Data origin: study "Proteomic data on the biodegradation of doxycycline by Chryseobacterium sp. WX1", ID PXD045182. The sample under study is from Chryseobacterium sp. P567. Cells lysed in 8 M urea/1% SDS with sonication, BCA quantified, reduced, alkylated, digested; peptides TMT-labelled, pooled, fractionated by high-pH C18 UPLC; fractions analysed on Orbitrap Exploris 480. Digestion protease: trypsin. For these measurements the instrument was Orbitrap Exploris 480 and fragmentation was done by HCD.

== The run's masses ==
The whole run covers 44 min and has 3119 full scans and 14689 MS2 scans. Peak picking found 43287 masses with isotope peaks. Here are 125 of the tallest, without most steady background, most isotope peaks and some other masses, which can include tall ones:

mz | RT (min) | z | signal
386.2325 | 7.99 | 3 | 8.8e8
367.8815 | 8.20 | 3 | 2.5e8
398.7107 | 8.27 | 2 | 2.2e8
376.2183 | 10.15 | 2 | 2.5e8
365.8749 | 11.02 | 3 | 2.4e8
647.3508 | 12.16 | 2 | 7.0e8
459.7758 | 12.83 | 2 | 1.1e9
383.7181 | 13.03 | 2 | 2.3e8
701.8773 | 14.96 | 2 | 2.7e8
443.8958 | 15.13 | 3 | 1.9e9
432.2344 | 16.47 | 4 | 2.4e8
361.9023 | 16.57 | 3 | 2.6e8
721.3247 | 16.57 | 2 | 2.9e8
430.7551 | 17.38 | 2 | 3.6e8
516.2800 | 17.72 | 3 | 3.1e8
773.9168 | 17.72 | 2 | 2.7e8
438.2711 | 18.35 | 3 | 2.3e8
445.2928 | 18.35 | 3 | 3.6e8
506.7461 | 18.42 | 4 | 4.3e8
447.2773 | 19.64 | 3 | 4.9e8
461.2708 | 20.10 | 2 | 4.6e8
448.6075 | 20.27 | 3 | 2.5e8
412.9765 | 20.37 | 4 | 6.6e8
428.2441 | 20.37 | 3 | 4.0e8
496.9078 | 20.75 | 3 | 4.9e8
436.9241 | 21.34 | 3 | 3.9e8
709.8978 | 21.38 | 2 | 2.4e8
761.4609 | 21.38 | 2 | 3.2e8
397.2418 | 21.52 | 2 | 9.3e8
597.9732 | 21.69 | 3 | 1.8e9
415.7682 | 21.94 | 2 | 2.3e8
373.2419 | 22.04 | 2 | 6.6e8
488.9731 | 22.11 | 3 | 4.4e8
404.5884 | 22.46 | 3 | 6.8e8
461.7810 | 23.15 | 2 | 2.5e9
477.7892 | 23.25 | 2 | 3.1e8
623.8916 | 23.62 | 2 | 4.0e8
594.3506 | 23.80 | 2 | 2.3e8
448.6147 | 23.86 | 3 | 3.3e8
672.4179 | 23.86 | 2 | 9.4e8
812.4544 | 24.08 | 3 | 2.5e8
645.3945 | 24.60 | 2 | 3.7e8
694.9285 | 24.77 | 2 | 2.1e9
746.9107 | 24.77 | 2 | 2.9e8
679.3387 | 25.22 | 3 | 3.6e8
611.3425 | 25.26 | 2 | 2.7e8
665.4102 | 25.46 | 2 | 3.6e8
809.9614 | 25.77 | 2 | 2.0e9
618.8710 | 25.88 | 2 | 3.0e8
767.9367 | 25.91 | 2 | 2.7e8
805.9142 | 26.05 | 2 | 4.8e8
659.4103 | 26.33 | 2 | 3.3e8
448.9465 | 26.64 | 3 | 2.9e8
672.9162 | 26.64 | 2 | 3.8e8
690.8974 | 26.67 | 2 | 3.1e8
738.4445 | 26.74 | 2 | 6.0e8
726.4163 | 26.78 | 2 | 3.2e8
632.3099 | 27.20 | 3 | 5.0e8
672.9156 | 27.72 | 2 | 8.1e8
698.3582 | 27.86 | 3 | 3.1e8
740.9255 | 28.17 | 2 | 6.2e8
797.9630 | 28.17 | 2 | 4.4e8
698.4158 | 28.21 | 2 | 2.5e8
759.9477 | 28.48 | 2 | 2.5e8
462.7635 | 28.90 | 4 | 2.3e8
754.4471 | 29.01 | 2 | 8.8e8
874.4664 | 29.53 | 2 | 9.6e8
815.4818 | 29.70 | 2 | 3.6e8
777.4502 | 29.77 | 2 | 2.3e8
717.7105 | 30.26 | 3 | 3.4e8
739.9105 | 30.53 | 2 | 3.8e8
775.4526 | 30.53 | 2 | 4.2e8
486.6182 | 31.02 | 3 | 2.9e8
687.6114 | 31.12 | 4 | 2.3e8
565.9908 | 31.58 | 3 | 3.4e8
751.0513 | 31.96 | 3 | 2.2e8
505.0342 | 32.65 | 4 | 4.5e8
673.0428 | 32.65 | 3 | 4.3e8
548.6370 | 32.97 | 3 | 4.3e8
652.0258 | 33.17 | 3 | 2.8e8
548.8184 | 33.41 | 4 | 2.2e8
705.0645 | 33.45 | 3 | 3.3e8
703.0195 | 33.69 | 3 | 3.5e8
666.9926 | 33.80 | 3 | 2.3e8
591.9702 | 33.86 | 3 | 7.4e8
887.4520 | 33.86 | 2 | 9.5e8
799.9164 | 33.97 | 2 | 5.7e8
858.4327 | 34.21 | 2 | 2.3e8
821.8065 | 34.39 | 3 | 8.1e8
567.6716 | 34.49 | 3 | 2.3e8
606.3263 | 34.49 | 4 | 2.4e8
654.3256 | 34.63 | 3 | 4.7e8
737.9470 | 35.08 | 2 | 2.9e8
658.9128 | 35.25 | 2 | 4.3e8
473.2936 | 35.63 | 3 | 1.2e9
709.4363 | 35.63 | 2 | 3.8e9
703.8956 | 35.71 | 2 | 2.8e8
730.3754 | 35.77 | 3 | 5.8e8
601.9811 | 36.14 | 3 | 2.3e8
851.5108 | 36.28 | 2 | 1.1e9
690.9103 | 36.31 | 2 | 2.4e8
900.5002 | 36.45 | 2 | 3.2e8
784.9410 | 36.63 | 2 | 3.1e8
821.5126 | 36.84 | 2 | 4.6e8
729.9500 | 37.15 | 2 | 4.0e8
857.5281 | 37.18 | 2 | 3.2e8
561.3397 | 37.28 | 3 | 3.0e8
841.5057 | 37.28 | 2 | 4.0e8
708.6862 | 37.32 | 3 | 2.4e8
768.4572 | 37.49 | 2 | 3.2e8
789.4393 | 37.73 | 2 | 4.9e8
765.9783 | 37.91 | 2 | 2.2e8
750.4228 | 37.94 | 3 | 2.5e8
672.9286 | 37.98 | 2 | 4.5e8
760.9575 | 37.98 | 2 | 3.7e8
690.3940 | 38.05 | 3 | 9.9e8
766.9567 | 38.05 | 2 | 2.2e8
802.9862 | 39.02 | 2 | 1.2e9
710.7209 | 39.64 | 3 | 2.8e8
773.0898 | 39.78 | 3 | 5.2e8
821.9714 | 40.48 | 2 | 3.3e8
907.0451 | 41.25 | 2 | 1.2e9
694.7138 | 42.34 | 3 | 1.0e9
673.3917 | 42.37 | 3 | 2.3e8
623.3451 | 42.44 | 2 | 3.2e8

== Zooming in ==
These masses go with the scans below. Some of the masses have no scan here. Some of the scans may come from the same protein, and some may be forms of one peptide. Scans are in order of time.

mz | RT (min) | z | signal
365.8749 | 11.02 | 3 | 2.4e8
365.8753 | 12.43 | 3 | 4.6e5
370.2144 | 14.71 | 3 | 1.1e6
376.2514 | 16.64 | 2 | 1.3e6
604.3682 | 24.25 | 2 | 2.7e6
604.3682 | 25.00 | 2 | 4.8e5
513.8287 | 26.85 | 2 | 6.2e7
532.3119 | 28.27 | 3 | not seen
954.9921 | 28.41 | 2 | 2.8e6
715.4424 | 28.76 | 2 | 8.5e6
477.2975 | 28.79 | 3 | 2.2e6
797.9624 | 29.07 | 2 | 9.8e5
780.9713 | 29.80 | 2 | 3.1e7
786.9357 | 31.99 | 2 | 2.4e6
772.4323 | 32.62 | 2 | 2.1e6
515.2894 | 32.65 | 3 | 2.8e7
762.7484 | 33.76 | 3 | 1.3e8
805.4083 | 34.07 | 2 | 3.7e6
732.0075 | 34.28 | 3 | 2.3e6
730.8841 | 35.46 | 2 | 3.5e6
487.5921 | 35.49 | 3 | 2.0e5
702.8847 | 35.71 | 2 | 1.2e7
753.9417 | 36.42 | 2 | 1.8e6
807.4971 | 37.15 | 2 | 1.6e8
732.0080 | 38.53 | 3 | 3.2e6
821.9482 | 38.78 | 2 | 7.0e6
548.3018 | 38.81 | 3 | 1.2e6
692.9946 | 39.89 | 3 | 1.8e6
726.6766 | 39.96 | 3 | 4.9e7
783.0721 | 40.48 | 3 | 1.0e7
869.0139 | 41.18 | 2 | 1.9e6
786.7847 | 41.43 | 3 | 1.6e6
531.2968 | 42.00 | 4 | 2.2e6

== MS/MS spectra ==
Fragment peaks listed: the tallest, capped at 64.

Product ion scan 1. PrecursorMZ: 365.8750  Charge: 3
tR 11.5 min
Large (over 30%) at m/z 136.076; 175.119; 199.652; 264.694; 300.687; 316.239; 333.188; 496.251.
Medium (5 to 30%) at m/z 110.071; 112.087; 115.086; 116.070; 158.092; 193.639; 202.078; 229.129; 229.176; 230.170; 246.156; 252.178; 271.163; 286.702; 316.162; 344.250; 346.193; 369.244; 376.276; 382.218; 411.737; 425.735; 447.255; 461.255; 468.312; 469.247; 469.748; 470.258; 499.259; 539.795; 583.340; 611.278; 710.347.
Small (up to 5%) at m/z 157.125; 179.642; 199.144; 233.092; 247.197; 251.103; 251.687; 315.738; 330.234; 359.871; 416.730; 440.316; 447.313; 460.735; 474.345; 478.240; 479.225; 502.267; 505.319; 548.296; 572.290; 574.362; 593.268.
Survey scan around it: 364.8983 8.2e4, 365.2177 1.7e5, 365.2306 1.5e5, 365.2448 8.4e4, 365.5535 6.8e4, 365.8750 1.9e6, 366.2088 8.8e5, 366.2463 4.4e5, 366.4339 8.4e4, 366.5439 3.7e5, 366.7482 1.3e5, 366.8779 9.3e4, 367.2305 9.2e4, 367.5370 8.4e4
Marked peaks:
175.12 y1 +R
246.16 y2 +A
333.19 y3 +S
496.25 y4 +Y
611.28 y5 +D
710.35 y6 +V
193.64 b1(2+) +[TMT6plex]-R
300.69 b3(2+) +VD
382.22 b4(2+) +Y
425.74 b5(2+) +S
461.26 b6(2+) +A
158.09 y1-17
229.13 y2-17
316.16 y3-17
478.24 y4-18
479.23 y4-17
593.27 y5-18
468.31 b2-17
583.34 b3-17
416.73 b5-18(2+)
359.87 p-18(3+)
233.09 int. YS-18
251.10 int. YS
112.09 immonium R-17
136.08 immonium Y
230.17 tag ion
Best candidate: [TMT6plex]-RVDYSAR
Match probability: 99%
Alternative assignments: n/a

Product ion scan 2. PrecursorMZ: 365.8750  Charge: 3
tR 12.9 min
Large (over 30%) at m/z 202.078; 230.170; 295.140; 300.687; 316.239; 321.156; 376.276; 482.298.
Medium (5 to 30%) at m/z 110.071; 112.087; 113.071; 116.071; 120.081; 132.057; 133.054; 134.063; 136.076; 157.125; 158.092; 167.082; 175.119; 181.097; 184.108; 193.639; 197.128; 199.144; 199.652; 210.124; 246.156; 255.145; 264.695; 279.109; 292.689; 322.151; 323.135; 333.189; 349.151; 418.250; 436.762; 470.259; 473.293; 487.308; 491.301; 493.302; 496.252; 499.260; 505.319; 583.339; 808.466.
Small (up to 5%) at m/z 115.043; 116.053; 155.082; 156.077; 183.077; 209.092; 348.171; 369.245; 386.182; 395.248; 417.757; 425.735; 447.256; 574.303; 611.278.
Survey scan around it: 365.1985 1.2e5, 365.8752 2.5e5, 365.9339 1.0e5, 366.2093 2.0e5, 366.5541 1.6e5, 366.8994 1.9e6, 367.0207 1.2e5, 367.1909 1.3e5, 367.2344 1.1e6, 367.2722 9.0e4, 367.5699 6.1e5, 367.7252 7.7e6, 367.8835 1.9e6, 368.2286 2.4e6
The same precursor as scan 1. Shared peaks include that scan's b1(2+), b3(2+), b5(2+), y1, y2, y3, y4 and y5.
Marked peaks:
175.12 y1 +R
246.16 y2 +A
333.19 y3 +S
496.25 y4 +Y
611.28 y5 +D
193.64 b1(2+) +[TMT6plex]-R
300.69 b3(2+) +VD
425.74 b5(2+) +YS
158.09 y1-17
583.34 b3-17
112.09 immonium R-17
136.08 immonium Y
230.17 tag ion
Best candidate: [TMT6plex]-RVDYSAR
Match probability: 99%
Alternative assignments: n/a

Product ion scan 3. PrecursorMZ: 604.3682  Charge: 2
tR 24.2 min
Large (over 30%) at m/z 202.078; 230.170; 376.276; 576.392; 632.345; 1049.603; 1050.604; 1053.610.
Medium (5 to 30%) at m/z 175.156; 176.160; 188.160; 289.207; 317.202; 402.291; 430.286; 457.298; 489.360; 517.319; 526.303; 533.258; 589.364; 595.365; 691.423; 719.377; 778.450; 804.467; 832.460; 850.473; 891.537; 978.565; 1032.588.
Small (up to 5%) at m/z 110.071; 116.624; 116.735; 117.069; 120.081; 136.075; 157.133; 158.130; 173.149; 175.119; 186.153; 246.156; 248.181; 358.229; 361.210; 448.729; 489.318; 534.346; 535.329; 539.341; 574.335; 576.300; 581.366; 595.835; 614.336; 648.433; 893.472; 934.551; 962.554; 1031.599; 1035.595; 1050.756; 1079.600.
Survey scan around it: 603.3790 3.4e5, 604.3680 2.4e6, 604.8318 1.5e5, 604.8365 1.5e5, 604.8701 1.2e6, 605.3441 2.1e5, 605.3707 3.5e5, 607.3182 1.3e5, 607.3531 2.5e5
Marked peaks:
376.28 y1 +K[TMT6plex]
489.36 y2 +L
576.39 y3 +S
691.42 y4 +D
778.45 y5 +S
891.54 y6 +L
317.20 b1 +[TMT6plex]-S
430.29 b2 +L
517.32 b3 +S
632.35 b4 +D
719.38 b5 +S
832.46 b6 +L
614.34 b4-18
289.21 a1
402.29 a2
804.47 a6
595.37 p-18(2+)
230.17 tag ion
Best candidate: [TMT6plex]-SLSDSLK[TMT6plex]
Match probability: 95%
Alternative assignments: n/a

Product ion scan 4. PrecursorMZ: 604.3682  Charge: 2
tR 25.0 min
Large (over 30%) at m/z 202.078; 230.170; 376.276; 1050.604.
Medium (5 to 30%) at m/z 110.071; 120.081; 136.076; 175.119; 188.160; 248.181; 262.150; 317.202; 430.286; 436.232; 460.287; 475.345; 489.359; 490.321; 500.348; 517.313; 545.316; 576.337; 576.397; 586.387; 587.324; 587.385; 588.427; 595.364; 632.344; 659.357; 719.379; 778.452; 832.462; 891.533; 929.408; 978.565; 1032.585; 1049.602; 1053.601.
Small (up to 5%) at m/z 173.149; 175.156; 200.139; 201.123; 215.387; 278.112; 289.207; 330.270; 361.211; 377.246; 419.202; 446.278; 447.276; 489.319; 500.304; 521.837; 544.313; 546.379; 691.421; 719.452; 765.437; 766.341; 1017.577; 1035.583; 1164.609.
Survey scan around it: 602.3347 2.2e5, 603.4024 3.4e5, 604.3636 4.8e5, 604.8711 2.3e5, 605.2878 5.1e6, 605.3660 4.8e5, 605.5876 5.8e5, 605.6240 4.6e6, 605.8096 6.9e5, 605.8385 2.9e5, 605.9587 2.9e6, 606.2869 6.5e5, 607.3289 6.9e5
Same precursor as scan 3. Shared peaks include that scan's b5, b6, y1, y2, y3, y4, y5 and y6.
Marked peaks:
376.28 y1 +K[TMT6plex]
489.36 y2 +L
576.40 y3 +S
691.42 y4 +D
778.45 y5 +S
891.53 y6 +L
317.20 b1 +[TMT6plex]-S
430.29 b2 +L
517.31 b3 +S
632.34 b4 +D
719.38 b5 +S
832.46 b6 +L
289.21 a1
489.32 a3
595.36 p-18(2+)
230.17 tag ion
Best candidate: [TMT6plex]-SLSDSLK[TMT6plex]
Match probability: 95%
Alternative assignments: n/a

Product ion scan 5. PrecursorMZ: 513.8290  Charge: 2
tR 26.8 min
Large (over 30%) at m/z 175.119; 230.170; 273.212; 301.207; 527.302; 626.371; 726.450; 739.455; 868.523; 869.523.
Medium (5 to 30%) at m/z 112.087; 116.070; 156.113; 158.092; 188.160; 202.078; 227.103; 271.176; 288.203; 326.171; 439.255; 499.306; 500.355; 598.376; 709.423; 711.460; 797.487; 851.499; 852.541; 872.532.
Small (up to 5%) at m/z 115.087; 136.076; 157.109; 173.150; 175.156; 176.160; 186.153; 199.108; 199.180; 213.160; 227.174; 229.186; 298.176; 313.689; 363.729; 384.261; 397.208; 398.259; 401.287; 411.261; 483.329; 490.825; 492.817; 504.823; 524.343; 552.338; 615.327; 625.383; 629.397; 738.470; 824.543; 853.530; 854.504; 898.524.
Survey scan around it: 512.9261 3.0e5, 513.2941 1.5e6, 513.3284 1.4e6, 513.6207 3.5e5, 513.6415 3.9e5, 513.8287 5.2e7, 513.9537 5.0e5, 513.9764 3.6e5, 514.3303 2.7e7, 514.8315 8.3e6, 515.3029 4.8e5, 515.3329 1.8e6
Marked peaks:
175.12 y1 +R
288.20 y2 +L
401.29 y3 +I
500.36 y4 +V
629.40 y5 +E
726.45 y6 +P
363.73 y6(2+)
301.21 b1 +[TMT6plex]-A
398.26 b2 +P
527.30 b3 +E
626.37 b4 +V
739.46 b5 +I
852.54 b6 +L
157.11 y1-18
158.09 y1-17
271.18 y2-17
384.26 y3-17
483.33 y4-17
709.42 y6-17
273.21 a1
499.31 a3
598.38 a4
711.46 a5
824.54 a6
504.82 p-18(2+)
199.11 int. PE-28
199.18 int. IL-28
213.16 int. VI
227.10 int. PE
227.17 int. IL
326.17 int. PEV
439.26 int. PEVI
552.34 int. PEVIL
112.09 immonium R-17
230.17 tag ion
Best candidate: [TMT6plex]-APEVILR
Match probability: 99%
Alternative assignments: n/a

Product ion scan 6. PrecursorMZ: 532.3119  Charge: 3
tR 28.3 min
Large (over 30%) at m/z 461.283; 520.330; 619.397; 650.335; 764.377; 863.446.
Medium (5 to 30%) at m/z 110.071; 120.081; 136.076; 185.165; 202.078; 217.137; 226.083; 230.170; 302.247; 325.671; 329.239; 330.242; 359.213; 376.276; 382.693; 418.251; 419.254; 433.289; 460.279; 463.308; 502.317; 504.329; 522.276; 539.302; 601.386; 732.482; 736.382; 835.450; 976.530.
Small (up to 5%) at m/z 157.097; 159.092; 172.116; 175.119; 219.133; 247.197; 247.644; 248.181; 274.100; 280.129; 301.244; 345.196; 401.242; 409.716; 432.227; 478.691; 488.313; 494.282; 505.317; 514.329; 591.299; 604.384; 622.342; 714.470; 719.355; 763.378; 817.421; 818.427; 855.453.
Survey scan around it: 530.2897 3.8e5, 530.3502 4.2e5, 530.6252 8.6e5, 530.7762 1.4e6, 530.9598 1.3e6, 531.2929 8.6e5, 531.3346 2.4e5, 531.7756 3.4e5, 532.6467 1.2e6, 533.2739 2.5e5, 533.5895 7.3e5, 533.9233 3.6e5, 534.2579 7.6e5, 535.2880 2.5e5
Marked peaks:
376.28 y1 +K[TMT6plex]
463.31 y2 +S
520.33 y3 +G
619.40 y4 +V
732.48 y5 +I
359.21 b1 +[TMT6plex]-E
522.28 b2 +Y
650.34 b3 +Q
764.38 b4 +N
863.45 b5 +V
976.53 b6 +I
502.32 y3-18
601.39 y4-18
714.47 y5-18
494.28 a2
622.34 a3
736.38 a4
835.45 a5
157.10 int. VG
136.08 immonium Y
230.17 tag ion
Best candidate: [TMT6plex]-EYQNVIVGSK[TMT6plex]
Match probability: 99%
Alternative assignments: n/a

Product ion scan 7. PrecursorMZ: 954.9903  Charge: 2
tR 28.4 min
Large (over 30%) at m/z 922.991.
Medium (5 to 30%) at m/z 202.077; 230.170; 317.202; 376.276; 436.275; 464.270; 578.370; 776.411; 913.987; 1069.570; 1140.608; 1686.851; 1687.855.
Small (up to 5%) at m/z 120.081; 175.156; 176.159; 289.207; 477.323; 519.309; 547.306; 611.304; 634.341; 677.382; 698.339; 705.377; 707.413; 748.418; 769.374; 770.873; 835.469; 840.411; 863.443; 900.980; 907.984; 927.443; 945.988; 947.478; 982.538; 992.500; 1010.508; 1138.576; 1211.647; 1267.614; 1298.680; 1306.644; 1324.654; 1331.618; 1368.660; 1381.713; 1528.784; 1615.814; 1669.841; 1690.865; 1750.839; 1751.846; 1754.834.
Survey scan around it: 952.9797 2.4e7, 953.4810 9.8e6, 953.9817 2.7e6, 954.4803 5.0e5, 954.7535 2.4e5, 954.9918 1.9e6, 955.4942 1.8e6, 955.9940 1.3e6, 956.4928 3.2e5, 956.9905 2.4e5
Marked peaks:
376.28 y1 +K[TMT6plex]
477.32 y2 +T
578.37 y3 +T
707.41 y4 +E
835.47 y5 +Q
982.54 y6 +F
1069.57 y7 +S
1140.61 y8 +A
1211.65 y9 +A
1298.68 y10 +S
317.20 b1 +[TMT6plex]-S
464.27 b2 +F
611.30 b3 +M[Oxidation]
698.34 b4 +S
769.37 b5 +A
840.41 b6 +A
927.44 b7 +S
1331.62 b10 +FQE
1381.71 y11-64
1528.78 y12-64
547.31 b3-64
634.34 b4-64
705.38 b5-64
776.41 b6-64
863.44 b7-64
1010.51 b8-64
1138.58 b9-64
1267.61 b10-64
1368.66 b11-64
289.21 a1
436.28 a2
922.99 p-64(2+)
945.99 p-18(2+)
120.08 immonium F
230.17 tag ion
Best candidate: [TMT6plex]-SFM[Oxidation]SAASFQETTK[TMT6plex]
Match probability: 99%
Alternative assignments: n/a

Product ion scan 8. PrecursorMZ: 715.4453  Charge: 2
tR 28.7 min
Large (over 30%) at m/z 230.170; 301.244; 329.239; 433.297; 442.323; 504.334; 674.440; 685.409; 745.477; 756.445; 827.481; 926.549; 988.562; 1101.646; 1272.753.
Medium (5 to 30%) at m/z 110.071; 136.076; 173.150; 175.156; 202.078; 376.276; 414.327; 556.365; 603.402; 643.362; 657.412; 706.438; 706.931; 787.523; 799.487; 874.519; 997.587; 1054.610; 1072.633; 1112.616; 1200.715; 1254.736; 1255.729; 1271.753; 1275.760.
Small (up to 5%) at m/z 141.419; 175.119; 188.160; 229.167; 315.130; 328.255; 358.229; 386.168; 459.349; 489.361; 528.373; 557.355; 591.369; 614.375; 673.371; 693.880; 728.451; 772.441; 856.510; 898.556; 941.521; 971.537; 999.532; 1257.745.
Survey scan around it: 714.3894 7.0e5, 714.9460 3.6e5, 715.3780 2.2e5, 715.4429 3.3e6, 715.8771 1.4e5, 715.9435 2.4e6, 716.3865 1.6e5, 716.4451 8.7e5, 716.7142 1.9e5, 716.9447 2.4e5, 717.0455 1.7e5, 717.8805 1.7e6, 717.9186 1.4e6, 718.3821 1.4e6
Marked peaks:
376.28 y1 +K[TMT6plex]
433.30 y2 +G
504.33 y3 +A
603.40 y4 +V
674.44 y5 +A
745.48 y6 +A
874.52 y7 +E
988.56 y8 +N
1101.65 y9 +L
329.24 b1 +[TMT6plex]-V
442.32 b2 +L
556.37 b3 +N
685.41 b4 +E
756.45 b5 +A
827.48 b6 +A
926.55 b7 +V
997.59 b8 +A
1054.61 b9 +G
657.41 y5-17
728.45 y6-17
856.51 y7-18
971.54 y8-17
301.24 a1
414.33 a2
528.37 a3
799.49 a6
898.56 a7
706.44 p-18(2+)
706.93 p-17(2+)
315.13 int. NEA
386.17 int. NEAA
230.17 tag ion
Best candidate: [TMT6plex]-VLNEAAVAGK[TMT6plex]
Match probability: 99%
Alternative assignments: n/a

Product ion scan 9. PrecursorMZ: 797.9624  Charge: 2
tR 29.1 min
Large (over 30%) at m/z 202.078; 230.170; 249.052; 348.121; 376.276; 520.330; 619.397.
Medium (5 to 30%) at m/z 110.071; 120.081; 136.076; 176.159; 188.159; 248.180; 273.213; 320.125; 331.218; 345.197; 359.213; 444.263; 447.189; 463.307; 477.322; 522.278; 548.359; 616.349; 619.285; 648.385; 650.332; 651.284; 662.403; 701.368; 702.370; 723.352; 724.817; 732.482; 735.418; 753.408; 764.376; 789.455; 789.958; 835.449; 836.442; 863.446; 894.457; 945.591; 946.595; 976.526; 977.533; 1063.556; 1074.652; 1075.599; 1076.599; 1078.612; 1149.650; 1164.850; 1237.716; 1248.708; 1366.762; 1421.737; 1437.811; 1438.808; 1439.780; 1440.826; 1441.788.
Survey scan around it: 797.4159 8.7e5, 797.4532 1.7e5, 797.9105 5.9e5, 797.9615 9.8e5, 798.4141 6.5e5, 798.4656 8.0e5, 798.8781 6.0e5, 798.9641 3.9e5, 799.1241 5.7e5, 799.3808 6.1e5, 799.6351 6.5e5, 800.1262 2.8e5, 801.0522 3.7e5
The same neutral mass as scan 6, at another charge. Recurring here: that scan's b4, b5, b6, y1, y2, y3, y4 and y5.
Marked peaks:
376.28 y1 +K[TMT6plex]
463.31 y2 +S
520.33 y3 +G
619.40 y4 +V
732.48 y5 +I
945.59 y7 +NV
359.21 b1 +[TMT6plex]-E
522.28 b2 +Y
650.33 b3 +Q
764.38 b4 +N
863.45 b5 +V
976.53 b6 +I
1075.60 b7 +V
331.22 a1
835.45 a5
789.46 p-17(2+)
136.08 immonium Y
230.17 tag ion
946.60 y7 13C
977.53 b6 13C
Best candidate: [TMT6plex]-EYQNVIVGSK[TMT6plex]
Match probability: 99%
Alternative assignments: n/a

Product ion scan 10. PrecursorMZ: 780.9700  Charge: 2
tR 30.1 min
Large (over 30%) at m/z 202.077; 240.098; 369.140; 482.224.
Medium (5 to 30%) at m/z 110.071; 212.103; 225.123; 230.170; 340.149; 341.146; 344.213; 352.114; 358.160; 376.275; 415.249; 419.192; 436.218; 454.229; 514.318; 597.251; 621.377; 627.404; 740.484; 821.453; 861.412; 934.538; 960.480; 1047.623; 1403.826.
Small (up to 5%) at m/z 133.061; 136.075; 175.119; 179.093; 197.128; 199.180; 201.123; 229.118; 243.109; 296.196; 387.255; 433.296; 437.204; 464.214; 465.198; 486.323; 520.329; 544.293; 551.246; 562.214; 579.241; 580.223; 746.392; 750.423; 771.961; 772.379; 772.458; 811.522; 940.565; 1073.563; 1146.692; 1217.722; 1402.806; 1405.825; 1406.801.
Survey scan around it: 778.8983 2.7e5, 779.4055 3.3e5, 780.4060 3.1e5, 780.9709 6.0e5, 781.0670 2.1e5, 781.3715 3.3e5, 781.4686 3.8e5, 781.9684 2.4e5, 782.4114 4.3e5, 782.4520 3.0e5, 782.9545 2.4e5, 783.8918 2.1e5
Marked peaks:
376.28 y1 +K[TMT6plex]
433.30 y2 +G
520.33 y3 +S
621.38 y4 +T
750.42 y5 +E
821.45 y6 +A
934.54 y7 +I
1047.62 y8 +I
1146.69 y9 +V
1217.72 y10 +A
344.21 b1 +[TMT6plex]-N
415.25 b2 +A
514.32 b3 +V
627.40 b4 +I
740.48 b5 +I
811.52 b6 +A
940.57 b7 +E
387.26 a2
486.32 a3
771.96 p-18(2+)
772.46 p-17(2+)
230.17 tag ion
Best candidate: [TMT6plex]-NAVIIAETSGK[TMT6plex]
Match probability: 99%
Alternative assignments: n/a

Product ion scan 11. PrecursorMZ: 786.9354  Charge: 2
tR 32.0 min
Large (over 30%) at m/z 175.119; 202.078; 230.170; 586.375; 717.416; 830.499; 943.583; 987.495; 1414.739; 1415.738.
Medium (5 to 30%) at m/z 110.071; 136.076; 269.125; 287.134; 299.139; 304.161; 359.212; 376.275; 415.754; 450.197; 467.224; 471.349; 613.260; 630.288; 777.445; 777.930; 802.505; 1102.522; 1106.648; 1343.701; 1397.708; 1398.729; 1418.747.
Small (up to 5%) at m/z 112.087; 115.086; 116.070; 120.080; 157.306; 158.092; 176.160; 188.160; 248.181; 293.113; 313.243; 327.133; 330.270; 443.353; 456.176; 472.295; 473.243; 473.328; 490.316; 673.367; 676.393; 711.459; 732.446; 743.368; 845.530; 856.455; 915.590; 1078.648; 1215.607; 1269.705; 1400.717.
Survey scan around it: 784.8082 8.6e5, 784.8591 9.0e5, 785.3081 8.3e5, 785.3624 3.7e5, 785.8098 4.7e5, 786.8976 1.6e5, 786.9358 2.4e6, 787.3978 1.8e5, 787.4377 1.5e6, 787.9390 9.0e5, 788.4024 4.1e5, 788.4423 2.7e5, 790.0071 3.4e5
Marked peaks:
175.12 y1 +R
304.16 y2 +E
467.22 y3 +Y
630.29 y4 +Y
743.37 y5 +I
856.46 y6 +I
987.50 y7 +M
1102.52 y8 +D
1215.61 y9 +L
471.35 b2 +[TMT6plex]-KL
586.38 b3 +D
717.42 b4 +M
830.50 b5 +I
415.75 b5(2+)
943.58 b6 +I
472.30 b6(2+)
1106.65 b7 +Y
1269.71 b8 +Y
158.09 y1-17
287.13 y2-17
450.20 y3-17
613.26 y4-17
330.27 a1
443.35 a2
802.51 a5
915.59 a6
1078.65 a7
777.93 p-18(2+)
293.11 int. YE
299.14 int. YY-28
327.13 int. YY
456.18 int. YYE
473.24 int. LDMI
112.09 immonium R-17
136.08 immonium Y
230.17 tag ion
Best candidate: [TMT6plex]-KLDMIIYYER
Match probability: 55%
Alternative assignments: K[TMT6plex]LDMIIYYER 45%
The peaks do not settle the modification site.

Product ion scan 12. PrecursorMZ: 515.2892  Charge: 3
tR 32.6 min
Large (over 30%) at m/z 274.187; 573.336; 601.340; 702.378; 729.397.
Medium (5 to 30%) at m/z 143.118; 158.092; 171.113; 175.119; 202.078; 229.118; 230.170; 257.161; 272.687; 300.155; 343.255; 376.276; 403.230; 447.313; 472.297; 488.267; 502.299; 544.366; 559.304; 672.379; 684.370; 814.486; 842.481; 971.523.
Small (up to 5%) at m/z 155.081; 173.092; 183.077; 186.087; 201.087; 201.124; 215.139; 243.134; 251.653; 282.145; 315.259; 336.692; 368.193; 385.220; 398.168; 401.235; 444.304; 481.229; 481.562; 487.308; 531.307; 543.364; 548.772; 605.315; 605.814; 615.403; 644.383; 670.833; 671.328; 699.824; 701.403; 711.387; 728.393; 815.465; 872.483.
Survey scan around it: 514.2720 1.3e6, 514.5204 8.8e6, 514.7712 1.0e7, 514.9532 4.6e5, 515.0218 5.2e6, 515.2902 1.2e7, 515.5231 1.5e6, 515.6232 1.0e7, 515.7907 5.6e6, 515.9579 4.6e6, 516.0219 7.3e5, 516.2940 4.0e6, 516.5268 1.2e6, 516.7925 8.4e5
Marked peaks:
175.12 y1 +R
274.19 y2 +V
403.23 y3 +E
502.30 y4 +V
251.65 y4(2+)
573.34 y5 +A
702.38 y6 +E
815.47 y7 +L
872.48 y8 +G
343.26 b1 +[TMT6plex]-I
472.30 b2 +E
601.34 b3 +E
672.38 b4 +A
729.40 b5 +G
842.48 b6 +L
971.52 b7 +E
158.09 y1-17
257.16 y2-17
385.22 y3-18
684.37 y6-18
711.39 b5-18
315.26 a1
444.30 a2
644.38 a4
701.40 a5
814.49 a6
143.12 int. GL-28
171.11 int. GL
173.09 int. EA-28
183.08 int. EA-18
201.09 int. EA
201.12 int. VE-28
215.14 int. LE-28
229.12 int. VE
243.13 int. LE
282.15 int. GLE-18
300.16 int. GLE
230.17 tag ion
Best candidate: [TMT6plex]-IEEAGLEAVEVR
Match probability: 99%
Alternative assignments: n/a

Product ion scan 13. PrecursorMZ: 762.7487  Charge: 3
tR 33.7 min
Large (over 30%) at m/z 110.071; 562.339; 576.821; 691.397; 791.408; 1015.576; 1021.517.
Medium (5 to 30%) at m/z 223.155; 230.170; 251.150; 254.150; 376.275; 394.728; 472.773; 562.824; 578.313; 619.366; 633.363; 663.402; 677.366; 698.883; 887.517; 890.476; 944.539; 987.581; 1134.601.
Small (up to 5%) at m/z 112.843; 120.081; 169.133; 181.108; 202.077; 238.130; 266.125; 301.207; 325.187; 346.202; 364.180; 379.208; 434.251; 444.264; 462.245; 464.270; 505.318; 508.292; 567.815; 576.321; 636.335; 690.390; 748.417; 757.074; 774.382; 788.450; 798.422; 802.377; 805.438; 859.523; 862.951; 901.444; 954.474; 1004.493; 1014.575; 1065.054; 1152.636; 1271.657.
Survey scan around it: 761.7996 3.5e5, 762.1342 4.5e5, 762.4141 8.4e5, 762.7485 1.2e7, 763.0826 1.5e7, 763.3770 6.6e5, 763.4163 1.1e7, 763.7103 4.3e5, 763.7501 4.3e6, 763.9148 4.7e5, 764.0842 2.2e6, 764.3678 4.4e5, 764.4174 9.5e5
Marked peaks:
376.28 y1 +K[TMT6plex]
505.32 y2 +E
562.34 y3 +G
677.37 y4 +D
791.41 y5 +N
890.48 y6 +V
1021.52 y7 +M
1134.60 y8 +L
1271.66 y9 +H
636.34 y9(2+)
798.42 y13(2+)
301.21 b1 +[TMT6plex]-A
464.27 b2 +Y
578.31 b3 +N
691.40 b4 +L
788.45 b5 +P
887.52 b6 +V
944.54 b7 +G
1015.58 b8 +A
1152.64 b9 +H
576.82 b9(2+)
633.36 b10(2+) +L
698.88 b11(2+) +M
748.42 b12(2+) +V
805.44 b13(2+) +N
862.95 b14(2+) +D
774.38 y5-17
1004.49 y7-17
663.40 a4
859.52 a6
987.58 a8
757.07 p-17(3+)
223.16 int. HL-28
251.15 int. HL
254.15 int. PVG
266.13 int. GAH
325.19 int. NLP
379.21 int. GAHL
462.25 int. PVGAH
110.07 immonium H
230.17 tag ion
Best candidate: [TMT6plex]-AYNLPVGAHLMVNDGEK[TMT6plex]
Match probability: 99%
Alternative assignments: n/a

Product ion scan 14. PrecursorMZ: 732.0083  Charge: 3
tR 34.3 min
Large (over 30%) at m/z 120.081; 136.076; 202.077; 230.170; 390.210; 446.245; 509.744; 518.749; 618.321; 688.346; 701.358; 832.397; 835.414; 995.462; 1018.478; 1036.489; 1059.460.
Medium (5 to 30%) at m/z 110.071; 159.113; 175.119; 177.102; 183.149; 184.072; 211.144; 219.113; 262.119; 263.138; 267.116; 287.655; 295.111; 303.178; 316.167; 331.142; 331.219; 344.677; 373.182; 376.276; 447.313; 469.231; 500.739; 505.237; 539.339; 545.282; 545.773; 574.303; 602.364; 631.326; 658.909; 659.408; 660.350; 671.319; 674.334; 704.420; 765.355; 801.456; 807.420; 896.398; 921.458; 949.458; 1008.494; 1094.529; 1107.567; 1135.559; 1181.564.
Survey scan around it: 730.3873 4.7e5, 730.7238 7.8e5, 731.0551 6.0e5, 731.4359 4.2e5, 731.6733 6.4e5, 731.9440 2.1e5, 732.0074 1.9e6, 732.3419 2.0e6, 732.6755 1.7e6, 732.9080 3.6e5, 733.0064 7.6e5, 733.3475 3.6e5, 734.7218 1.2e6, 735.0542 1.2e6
Marked peaks:
175.12 y1 +R
303.18 y3 +GA
390.21 y4 +S
505.24 y5 +D
618.32 y6 +L
765.36 y7 +M[Oxidation]
896.40 y8 +M
1059.46 y9 +Y
331.22 b1 +[TMT6plex]-T
446.25 b2 +D
574.30 b3 +Q
631.33 b4 +G
688.35 b5 +G
835.41 b6 +F
949.46 b7 +N
1036.49 b8 +S
1135.56 b9 +V
373.18 y4-17
701.36 y7-64
832.40 y8-64
995.46 y9-64
1094.53 y10-64
1181.56 y11-64
671.32 b5-17
1018.48 b8-18
660.35 a5
807.42 a6
921.46 a7
1008.49 a8
1107.57 a9
262.12 int. FN
263.14 int. VY
267.12 int. YM-28
295.11 int. YM
120.08 immonium F
136.08 immonium Y
230.17 tag ion
Best candidate: [TMT6plex]-TDQGGFNSVYMM[Oxidation]LDSGAR
Match probability: 95%
Alternative assignments: n/a

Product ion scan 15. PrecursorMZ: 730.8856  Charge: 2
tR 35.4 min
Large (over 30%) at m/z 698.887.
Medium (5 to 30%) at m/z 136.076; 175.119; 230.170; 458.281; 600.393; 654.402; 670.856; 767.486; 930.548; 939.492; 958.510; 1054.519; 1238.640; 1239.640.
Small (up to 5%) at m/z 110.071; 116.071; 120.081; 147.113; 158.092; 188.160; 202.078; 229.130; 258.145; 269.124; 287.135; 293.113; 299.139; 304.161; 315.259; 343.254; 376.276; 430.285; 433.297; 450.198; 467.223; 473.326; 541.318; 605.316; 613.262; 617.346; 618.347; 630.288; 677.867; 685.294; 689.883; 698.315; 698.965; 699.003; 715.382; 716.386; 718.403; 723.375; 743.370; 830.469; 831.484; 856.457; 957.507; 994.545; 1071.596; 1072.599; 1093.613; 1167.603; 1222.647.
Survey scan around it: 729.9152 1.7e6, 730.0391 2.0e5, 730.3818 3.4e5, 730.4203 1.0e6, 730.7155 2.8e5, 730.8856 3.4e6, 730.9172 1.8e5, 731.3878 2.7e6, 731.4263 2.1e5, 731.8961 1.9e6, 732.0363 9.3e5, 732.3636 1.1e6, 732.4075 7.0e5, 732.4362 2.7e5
Marked peaks:
175.12 y1 +R
304.16 y2 +E
467.22 y3 +Y
630.29 y4 +Y
743.37 y5 +I
856.46 y6 +I
343.25 b1 +[TMT6plex]-L
458.28 b2 +D
605.32 b3 +M[Oxidation]
718.40 b4 +I
831.48 b5 +I
994.55 b6 +Y
158.09 y1-17
287.14 y2-17
450.20 y3-17
613.26 y4-17
939.49 y7-64
1054.52 y8-64
541.32 b3-64
654.40 b4-64
767.49 b5-64
930.55 b6-64
1093.61 b7-64
1222.65 b8-64
315.26 a1
430.29 a2
698.89 p-64(2+)
136.08 immonium Y
230.17 tag ion
Best candidate: [TMT6plex]-LDM[Oxidation]IIYYER
Match probability: 99%
Alternative assignments: n/a

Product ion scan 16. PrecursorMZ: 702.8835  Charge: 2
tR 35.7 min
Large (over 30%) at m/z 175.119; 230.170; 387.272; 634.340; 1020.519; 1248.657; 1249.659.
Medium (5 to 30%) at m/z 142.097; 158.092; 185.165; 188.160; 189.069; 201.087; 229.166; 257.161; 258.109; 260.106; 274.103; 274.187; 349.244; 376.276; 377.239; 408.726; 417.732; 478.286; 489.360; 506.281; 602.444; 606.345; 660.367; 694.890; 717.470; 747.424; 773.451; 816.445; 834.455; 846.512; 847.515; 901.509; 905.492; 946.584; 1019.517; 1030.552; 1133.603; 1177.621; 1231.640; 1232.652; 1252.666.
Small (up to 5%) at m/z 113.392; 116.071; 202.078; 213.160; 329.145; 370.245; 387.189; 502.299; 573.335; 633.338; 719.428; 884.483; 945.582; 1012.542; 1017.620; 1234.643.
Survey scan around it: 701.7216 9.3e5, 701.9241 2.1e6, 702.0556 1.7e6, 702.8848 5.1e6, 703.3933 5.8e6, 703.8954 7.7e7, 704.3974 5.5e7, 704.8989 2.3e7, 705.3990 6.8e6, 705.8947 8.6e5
Marked peaks:
376.28 y1 +K[TMT6plex]
489.36 y2 +L
602.44 y3 +L
717.47 y4 +D
846.51 y5 +E
945.58 y6 +V
573.34 y8(2+) +EA
189.07 b2 +MG
260.11 b3 +A
230.17 tag ion
Best candidate: MGAEAVEDLLK[TMT6plex]
Match probability: 90%
Alternative assignments: n/a

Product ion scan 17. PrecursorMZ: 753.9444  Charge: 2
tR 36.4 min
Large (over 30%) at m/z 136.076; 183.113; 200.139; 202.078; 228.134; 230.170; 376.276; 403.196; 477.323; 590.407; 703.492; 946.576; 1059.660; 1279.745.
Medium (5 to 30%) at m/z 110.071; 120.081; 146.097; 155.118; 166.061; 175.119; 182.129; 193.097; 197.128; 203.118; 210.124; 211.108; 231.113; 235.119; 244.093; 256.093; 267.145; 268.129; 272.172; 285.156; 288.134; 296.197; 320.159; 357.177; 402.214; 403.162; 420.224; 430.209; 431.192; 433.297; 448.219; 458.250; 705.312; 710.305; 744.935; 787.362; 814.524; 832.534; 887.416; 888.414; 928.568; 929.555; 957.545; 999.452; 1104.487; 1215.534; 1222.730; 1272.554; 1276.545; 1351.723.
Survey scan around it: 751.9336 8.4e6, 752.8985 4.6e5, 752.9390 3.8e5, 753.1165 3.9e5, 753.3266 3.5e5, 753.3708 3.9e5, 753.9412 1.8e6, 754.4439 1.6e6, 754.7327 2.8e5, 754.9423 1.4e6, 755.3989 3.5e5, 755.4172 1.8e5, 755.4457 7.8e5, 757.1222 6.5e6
Marked peaks:
376.28 y1 +K[TMT6plex]
477.32 y2 +T
590.41 y3 +L
703.49 y4 +L
832.53 y5 +E
946.58 y6 +N
1059.66 y7 +I
1222.73 y8 +Y
1279.75 y9 +G
228.13 b2 +QV
285.16 b3 +G
448.22 b4 +Y
814.52 y5-18
928.57 y6-18
929.56 y6-17
210.12 b2-18
211.11 b2-17
267.15 b3-18
268.13 b3-17
430.21 b4-18
431.19 b4-17
787.36 b7-17
200.14 a2
420.22 a4
744.94 p-18(2+)
244.09 int. NE
320.16 int. VGY
357.18 int. INE
136.08 immonium Y
230.17 tag ion
Best candidate: QVGYINELLTK[TMT6plex]
Match probability: 90%
Alternative assignments: n/a

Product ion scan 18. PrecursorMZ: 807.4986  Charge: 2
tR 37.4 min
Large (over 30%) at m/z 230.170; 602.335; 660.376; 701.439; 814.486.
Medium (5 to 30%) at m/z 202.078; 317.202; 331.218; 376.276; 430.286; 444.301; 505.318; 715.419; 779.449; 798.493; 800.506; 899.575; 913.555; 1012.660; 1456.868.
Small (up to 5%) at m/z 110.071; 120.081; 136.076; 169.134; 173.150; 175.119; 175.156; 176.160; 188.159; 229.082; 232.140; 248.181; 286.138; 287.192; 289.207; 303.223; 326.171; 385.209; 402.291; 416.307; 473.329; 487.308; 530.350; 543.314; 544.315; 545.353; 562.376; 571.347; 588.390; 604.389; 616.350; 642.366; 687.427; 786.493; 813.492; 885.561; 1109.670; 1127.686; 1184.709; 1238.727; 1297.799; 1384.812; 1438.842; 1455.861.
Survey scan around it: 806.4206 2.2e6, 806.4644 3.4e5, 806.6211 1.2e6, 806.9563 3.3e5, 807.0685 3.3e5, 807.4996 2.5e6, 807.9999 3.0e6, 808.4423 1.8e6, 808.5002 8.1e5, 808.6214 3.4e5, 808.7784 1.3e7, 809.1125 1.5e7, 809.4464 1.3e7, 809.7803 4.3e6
Marked peaks:
376.28 y1 +K[TMT6plex]
505.32 y2 +E
604.39 y3 +V
701.44 y4 +P
800.51 y5 +V
899.58 y6 +V
1012.66 y7 +I
1127.69 y8 +D
1184.71 y9 +G
1297.80 y10 +L
317.20 b1 +[TMT6plex]-S
430.29 b2 +L
487.31 b3 +G
602.34 b4 +D
715.42 b5 +I
814.49 b6 +V
913.56 b7 +V
1109.67 b9 +PV
1238.73 b10 +E
289.21 a1
402.29 a2
687.43 a5
786.49 a6
885.56 a7
798.49 p-18(2+)
286.14 int. LGD
326.17 int. PVE
385.21 int. GDIV
230.17 tag ion
Best candidate: [TMT6plex]-SLGDIVVPVEK[TMT6plex]
Match probability: 99%
Alternative assignments: n/a

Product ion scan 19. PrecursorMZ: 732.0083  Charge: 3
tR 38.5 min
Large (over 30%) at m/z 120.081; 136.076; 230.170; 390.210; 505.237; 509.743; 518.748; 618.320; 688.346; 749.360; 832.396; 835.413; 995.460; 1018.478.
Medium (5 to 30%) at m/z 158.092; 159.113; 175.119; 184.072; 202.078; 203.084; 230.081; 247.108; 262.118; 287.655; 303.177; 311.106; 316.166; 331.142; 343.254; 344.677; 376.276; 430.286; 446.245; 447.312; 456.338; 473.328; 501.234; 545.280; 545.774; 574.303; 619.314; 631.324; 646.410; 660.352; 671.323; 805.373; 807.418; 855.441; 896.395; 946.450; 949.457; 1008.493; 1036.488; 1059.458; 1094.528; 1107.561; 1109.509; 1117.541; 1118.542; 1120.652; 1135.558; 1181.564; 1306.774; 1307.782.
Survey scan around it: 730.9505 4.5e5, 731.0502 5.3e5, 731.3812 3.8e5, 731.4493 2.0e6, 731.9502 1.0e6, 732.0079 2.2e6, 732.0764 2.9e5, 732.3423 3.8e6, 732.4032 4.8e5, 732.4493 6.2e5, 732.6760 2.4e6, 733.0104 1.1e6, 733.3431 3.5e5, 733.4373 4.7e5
The same precursor as scan 14, but 4 min later. A modification may sit on another residue here, which would move the fragments between the two sites. The peaks in common include that scan's b9, y1, y3, y4, y5, y6, y8 and y9.
Marked peaks:
175.12 y1 +R
303.18 y3 +GA
390.21 y4 +S
505.24 y5 +D
618.32 y6 +L
749.36 y7 +M
896.40 y8 +M[Oxidation]
1059.46 y9 +Y
446.25 b2 +[TMT6plex]-TD
574.30 b3 +Q
631.32 b4 +G
688.35 b5 +G
835.41 b6 +F
949.46 b7 +N
1036.49 b8 +S
1135.56 b9 +V
158.09 y1-17
832.40 y8-64
995.46 y9-64
1094.53 y10-64
1181.56 y11-64
671.32 b5-17
1018.48 b8-18
1117.54 b9-18
660.35 a5
807.42 a6
1008.49 a8
1107.56 a9
262.12 int. FN
311.11 int. YM[Oxidation]
120.08 immonium F
136.08 immonium Y
230.17 tag ion
1118.54 b9-18 13C
Best candidate: [TMT6plex]-TDQGGFNSVYM[Oxidation]MLDSGAR
Match probability: 95%
Alternative assignments: n/a

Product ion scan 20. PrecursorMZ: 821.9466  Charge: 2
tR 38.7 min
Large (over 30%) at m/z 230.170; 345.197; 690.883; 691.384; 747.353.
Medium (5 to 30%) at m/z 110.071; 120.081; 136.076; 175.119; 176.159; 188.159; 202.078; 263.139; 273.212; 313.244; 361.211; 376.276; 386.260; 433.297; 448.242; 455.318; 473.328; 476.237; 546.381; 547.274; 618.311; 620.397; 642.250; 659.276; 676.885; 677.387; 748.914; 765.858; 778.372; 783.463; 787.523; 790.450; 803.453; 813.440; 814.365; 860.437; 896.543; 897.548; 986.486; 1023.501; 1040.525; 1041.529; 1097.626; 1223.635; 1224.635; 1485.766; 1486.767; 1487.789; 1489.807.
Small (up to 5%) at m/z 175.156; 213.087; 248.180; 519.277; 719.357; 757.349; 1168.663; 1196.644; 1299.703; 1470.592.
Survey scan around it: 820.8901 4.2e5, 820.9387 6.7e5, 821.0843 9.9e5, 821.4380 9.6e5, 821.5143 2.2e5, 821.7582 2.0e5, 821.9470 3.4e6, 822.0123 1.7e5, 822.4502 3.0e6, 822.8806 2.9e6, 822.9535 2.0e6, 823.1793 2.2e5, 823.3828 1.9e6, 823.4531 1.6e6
Marked peaks:
263.14 y2 +PF
620.40 y3 +K[TMT6plex]
783.46 y4 +Y
896.54 y5 +L
345.20 b1 +[TMT6plex]-D
476.24 b2 +M
547.27 b3 +A
618.31 b4 +A
747.35 b5 +E
860.44 b6 +L
1023.50 b7 +Y
690.88 b8(2+) +K[TMT6plex]
448.24 a2
519.28 a3
719.36 a5
813.44 p-17(2+)
120.08 immonium F
136.08 immonium Y
230.17 tag ion
897.55 y5 13C
Best candidate: [TMT6plex]-DMAAELYK[TMT6plex]PF
Match probability: 99%
Alternative assignments: n/a

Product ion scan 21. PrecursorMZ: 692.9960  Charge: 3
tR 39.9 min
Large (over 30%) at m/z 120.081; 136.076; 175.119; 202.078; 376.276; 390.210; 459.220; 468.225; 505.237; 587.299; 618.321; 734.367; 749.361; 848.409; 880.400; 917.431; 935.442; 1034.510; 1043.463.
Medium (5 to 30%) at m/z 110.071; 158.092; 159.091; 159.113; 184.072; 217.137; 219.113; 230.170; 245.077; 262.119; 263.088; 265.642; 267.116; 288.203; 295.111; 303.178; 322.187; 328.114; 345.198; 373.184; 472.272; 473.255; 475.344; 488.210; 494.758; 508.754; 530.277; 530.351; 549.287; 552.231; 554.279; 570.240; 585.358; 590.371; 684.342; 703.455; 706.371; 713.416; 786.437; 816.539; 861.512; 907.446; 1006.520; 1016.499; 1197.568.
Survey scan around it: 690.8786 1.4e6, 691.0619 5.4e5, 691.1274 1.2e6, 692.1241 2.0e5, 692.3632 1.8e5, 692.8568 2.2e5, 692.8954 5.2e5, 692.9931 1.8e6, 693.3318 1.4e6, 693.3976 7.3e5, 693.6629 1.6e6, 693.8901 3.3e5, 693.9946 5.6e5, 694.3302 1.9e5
Against scan 14, this peptide measures about 117.04 Da lighter. Recurring here: that scan's y1, y3, y4, y5 and y6.
Marked peaks:
175.12 y1 +R
303.18 y3 +GA
390.21 y4 +S
505.24 y5 +D
618.32 y6 +L
749.36 y7 +M
880.40 y8 +M
1043.46 y9 +Y
345.20 b1 +[TMT6plex]-D
473.26 b2 +Q
530.28 b3 +G
587.30 b4 +G
734.37 b5 +F
848.41 b6 +N
935.44 b7 +S
1034.51 b8 +V
1197.57 b9 +Y
158.09 y1-17
373.18 y4-17
488.21 y5-17
917.43 b7-18
1016.50 b8-18
706.37 a5
907.45 a7
1006.52 a8
262.12 int. FN
263.09 int. MM
267.12 int. YM-28
295.11 int. YM
120.08 immonium F
136.08 immonium Y
230.17 tag ion
Best candidate: [TMT6plex]-DQGGFNSVYMMLDSGAR
Match probability: 99%
Alternative assignments: n/a

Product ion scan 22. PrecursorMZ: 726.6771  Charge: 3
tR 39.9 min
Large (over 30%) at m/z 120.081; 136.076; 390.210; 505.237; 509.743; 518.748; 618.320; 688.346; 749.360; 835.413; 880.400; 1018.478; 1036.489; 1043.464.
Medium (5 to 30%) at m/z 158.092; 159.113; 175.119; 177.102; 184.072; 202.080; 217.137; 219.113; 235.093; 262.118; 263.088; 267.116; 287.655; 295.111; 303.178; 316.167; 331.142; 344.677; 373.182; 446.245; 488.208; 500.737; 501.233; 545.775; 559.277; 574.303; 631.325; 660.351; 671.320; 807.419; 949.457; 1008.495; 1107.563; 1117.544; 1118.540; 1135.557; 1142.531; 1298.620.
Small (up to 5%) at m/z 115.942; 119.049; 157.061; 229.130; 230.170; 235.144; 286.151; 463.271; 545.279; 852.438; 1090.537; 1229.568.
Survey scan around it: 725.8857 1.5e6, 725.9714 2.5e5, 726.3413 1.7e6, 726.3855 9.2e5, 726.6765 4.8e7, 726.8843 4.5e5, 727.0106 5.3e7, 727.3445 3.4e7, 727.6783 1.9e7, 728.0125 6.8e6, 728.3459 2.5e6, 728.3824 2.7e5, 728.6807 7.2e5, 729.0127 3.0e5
Against scan 14, the neutral mass is about 15.99 Da lighter. Shared peaks include that scan's b7, b8, b9, y1, y3, y4, y5 and y6. Shifted by that mass: that scan's y7 to 749.36, y8 to 880.40, y9 to 1043.46.
Marked peaks:
175.12 y1 +R
303.18 y3 +GA
390.21 y4 +S
505.24 y5 +D
618.32 y6 +L
749.36 y7 +M
880.40 y8 +M
1043.46 y9 +Y
1142.53 y10 +V
1229.57 y11 +S
446.25 b2 +[TMT6plex]-TD
574.30 b3 +Q
631.33 b4 +G
688.35 b5 +G
835.41 b6 +F
949.46 b7 +N
1036.49 b8 +S
1135.56 b9 +V
1298.62 b10 +Y
158.09 y1-17
229.13 y2-17
286.15 y3-17
373.18 y4-17
488.21 y5-17
671.32 b5-17
1018.48 b8-18
1117.54 b9-18
1118.54 b9-17
660.35 a5
807.42 a6
1008.50 a8
1107.56 a9
184.07 int. NS-18
202.08 int. NS
235.09 int. MM-28
262.12 int. FN
263.09 int. MM
267.12 int. YM-28
295.11 int. YM
120.08 immonium F
136.08 immonium Y
230.17 tag ion
Best candidate: [TMT6plex]-TDQGGFNSVYMMLDSGAR
Match probability: 99%
Alternative assignments: n/a

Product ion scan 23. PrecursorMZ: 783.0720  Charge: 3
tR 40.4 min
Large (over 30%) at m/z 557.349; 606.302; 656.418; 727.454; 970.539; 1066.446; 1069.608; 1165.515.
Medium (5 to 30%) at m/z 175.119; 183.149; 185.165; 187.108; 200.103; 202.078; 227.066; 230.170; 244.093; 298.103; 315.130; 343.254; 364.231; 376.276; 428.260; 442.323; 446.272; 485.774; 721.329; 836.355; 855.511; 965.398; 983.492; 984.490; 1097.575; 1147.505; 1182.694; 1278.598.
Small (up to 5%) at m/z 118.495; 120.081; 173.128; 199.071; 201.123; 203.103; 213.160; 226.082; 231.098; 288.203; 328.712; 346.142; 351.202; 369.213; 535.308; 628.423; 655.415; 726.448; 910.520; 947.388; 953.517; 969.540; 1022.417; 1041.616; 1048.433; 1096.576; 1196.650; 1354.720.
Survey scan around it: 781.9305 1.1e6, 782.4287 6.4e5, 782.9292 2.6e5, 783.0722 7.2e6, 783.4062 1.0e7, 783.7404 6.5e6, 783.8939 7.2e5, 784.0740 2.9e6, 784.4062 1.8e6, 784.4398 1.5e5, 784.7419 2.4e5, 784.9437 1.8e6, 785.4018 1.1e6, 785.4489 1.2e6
Marked peaks:
175.12 y1 +R
288.20 y2 +L
446.27 y4 +GT
606.30 y5 +C[Carbamidomethyl]
721.33 y6 +D
836.36 y7 +D
965.40 y8 +E
1066.45 y9 +T
1165.52 y10 +V
1278.60 y11 +I
343.25 b1 +[TMT6plex]-L
442.32 b2 +V
557.35 b3 +D
656.42 b4 +V
727.45 b5 +A
855.51 b6 +Q
970.54 b7 +D
1069.61 b8 +V
1182.69 b9 +I
428.26 y4-18
947.39 y8-18
1048.43 y9-18
1147.51 y10-18
953.52 b7-17
628.42 a4
1041.62 a8
173.13 int. VT-28
185.17 int. VI-28
200.10 int. AQ
201.12 int. VT
203.10 int. TE-28
213.16 int. VI
231.10 int. TE
244.09 int. QD
315.13 int. AQD
230.17 tag ion
Best candidate: [TMT6plex]-LVDVAQDVIVTEDDC[Carbamidomethyl]GTLR
Match probability: 99%
Alternative assignments: n/a

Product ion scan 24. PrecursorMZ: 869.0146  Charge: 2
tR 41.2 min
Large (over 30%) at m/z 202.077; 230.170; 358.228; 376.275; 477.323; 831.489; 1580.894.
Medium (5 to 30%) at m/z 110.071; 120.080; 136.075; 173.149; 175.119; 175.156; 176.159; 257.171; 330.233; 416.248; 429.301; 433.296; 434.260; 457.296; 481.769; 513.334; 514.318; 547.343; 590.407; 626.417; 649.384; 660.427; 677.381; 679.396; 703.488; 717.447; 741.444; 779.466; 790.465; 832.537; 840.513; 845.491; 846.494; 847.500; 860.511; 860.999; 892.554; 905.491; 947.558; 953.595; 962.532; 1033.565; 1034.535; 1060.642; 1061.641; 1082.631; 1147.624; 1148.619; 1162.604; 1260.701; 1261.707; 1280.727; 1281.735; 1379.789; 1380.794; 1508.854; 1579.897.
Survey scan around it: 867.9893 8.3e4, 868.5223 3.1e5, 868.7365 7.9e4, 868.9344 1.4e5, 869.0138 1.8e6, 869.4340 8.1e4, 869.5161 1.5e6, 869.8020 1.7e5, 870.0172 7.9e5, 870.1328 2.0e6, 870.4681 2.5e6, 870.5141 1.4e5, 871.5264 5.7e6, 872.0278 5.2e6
Relative to scan 17, the neutral mass is about 230.14 Da heavier. Recurring here: that scan's y1, y2, y3, y4 and y5.
Marked peaks:
376.28 y1 +K[TMT6plex]
477.32 y2 +T
590.41 y3 +L
703.49 y4 +L
832.54 y5 +E
947.56 y6 +N[Deamidated]
1060.64 y7 +I
1280.73 y9 +GY
1379.79 y10 +V
358.23 b1 +[TMT6plex]-Q
457.30 b2 +V
514.32 b3 +G
677.38 b4 +Y
790.47 b5 +I
905.49 b6 +N[Deamidated]
1034.54 b7 +E
1147.62 b8 +L
1260.70 b9 +L
330.23 a1
429.30 a2
649.38 a4
136.08 immonium Y
230.17 tag ion
Best candidate: [TMT6plex]-QVGYIN[Deamidated]ELLTK[TMT6plex]
Match probability: 99%
Alternative assignments: n/a

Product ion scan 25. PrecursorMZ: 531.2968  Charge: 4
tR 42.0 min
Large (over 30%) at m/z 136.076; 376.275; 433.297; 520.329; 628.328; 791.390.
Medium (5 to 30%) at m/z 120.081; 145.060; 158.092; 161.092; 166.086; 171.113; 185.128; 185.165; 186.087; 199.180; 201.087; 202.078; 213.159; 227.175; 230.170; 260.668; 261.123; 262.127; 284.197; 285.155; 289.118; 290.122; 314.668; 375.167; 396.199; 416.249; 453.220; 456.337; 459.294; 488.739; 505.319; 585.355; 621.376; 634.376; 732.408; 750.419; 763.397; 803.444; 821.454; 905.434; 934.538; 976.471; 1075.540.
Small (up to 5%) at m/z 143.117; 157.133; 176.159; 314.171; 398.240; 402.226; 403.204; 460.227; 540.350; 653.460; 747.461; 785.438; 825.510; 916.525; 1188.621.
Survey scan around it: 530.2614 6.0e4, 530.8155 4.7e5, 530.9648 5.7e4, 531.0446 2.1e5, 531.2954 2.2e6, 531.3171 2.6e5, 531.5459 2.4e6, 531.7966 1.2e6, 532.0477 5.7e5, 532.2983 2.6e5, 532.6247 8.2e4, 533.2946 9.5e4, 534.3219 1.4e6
Against scan 10, the neutral mass is about 561.23 Da heavier. The peaks in common include that scan's y1, y2, y3, y4, y5, y6 and y7. Shifted by that mass: that scan's b1 to 905.43 (b5 here), b2 to 976.47 (b6 here), b3 to 1075.54 (b7 here), b4 to 1188.62 (b8 here).
Marked peaks:
376.28 y1 +K[TMT6plex]
433.30 y2 +G
520.33 y3 +S
260.67 y3(2+)
621.38 y4 +T
750.42 y5 +E
821.45 y6 +A
934.54 y7 +I
416.25 b1 +[TMT6plex]-W
628.33 b3 +DP
791.39 b4 +Y
905.43 b5 +N
976.47 b6 +A
1075.54 b7 +V
1188.62 b8 +I
732.41 y5-18
803.44 y6-18
402.23 y6-18(2+)
916.53 y7-18
763.40 a4
143.12 int. AV-28
145.06 int. SG
157.13 int. IA-28
158.09 int. NA-28
171.11 int. AV
185.13 int. IA
185.17 int. VI-28
186.09 int. NA
199.18 int. II-28
201.09 int. AE
213.16 int. VI
227.18 int. II
261.12 int. PY
284.20 int. AVI
285.16 int. NAV
314.17 int. IAE
375.17 int. PYN
398.24 int. NAVI
136.08 immonium Y
230.17 tag ion
Best candidate: [TMT6plex]-WDPYNAVIIAETSGK[TMT6plex]
Match probability: 98%
Alternative assignments: n/a

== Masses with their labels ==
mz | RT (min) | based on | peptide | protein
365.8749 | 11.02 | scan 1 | [TMT6plex]-RVDYSAR | rpoC
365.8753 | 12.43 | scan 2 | [TMT6plex]-RVDYSAR | rpoC
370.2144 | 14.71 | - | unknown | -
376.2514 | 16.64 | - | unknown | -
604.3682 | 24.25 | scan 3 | [TMT6plex]-SLSDSLK[TMT6plex] | rpoC
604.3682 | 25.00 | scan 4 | [TMT6plex]-SLSDSLK[TMT6plex] | rpoC
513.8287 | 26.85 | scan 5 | [TMT6plex]-APEVILR | rpoC
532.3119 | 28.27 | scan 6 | [TMT6plex]-EYQNVIVGSK[TMT6plex] | rpoC
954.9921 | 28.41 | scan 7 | [TMT6plex]-SFM[Oxidation]SAASFQETTK[TMT6plex] | rpoC
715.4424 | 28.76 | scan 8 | [TMT6plex]-VLNEAAVAGK[TMT6plex] | rpoC
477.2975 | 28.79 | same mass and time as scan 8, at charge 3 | [TMT6plex]-VLNEAAVAGK[TMT6plex] | rpoC
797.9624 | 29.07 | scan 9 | [TMT6plex]-EYQNVIVGSK[TMT6plex] | rpoC
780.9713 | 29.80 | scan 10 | [TMT6plex]-NAVIIAETSGK[TMT6plex] | rpoC
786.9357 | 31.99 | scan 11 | [TMT6plex]-KLDMIIYYER (site uncertain) | rpoC
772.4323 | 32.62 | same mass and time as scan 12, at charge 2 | [TMT6plex]-IEEAGLEAVEVR | rpoC
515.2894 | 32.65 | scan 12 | [TMT6plex]-IEEAGLEAVEVR | rpoC
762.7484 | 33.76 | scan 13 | [TMT6plex]-AYNLPVGAHLMVNDGEK[TMT6plex] | rpoC
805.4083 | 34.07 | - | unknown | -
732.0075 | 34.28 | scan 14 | [TMT6plex]-TDQGGFNSVYMM[Oxidation]LDSGAR | rpoC
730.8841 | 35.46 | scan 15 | [TMT6plex]-LDM[Oxidation]IIYYER | rpoC
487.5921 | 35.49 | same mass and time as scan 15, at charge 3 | [TMT6plex]-LDM[Oxidation]IIYYER | rpoC
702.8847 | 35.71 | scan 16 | MGAEAVEDLLK[TMT6plex] | rpoC
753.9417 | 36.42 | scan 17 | QVGYINELLTK[TMT6plex] | rpoC
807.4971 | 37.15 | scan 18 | [TMT6plex]-SLGDIVVPVEK[TMT6plex] | rpoC
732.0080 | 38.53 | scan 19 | [TMT6plex]-TDQGGFNSVYM[Oxidation]MLDSGAR | rpoC
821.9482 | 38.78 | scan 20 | [TMT6plex]-DMAAELYK[TMT6plex]PF | rpoC
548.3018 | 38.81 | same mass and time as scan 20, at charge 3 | [TMT6plex]-DMAAELYK[TMT6plex]PF | rpoC
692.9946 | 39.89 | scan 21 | [TMT6plex]-DQGGFNSVYMMLDSGAR | rpoC
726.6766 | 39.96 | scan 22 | [TMT6plex]-TDQGGFNSVYMMLDSGAR | rpoC
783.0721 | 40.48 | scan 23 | [TMT6plex]-LVDVAQDVIVTEDDC[Carbamidomethyl]GTLR | rpoC
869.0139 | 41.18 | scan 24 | [TMT6plex]-QVGYIN[Deamidated]ELLTK[TMT6plex] | rpoC
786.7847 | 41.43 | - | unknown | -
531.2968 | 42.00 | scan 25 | [TMT6plex]-WDPYNAVIIAETSGK[TMT6plex] | rpoC

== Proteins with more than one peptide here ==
- Scans 1, 2, 3, 4, 5, 6, 7, 8, 9, 10, 11, 12, 13, 14, 15, 16, 17, 18, 19, 20, 21, 22, 23, 24 and 25: 19 peptides of DNA-directed RNA polymerase subunit beta' (rpoC, A0A411DI51, Chryseobacterium indologenes). These scans cover residues 127-136, 190-200, 301-307, 340-346, 360-366, 385-394, 600-610, 652-662, 715-732, 807-825, 879-890, 1033-1047, 1098-1114, 1358-1380 and 1405-1414 of its 1421 residues.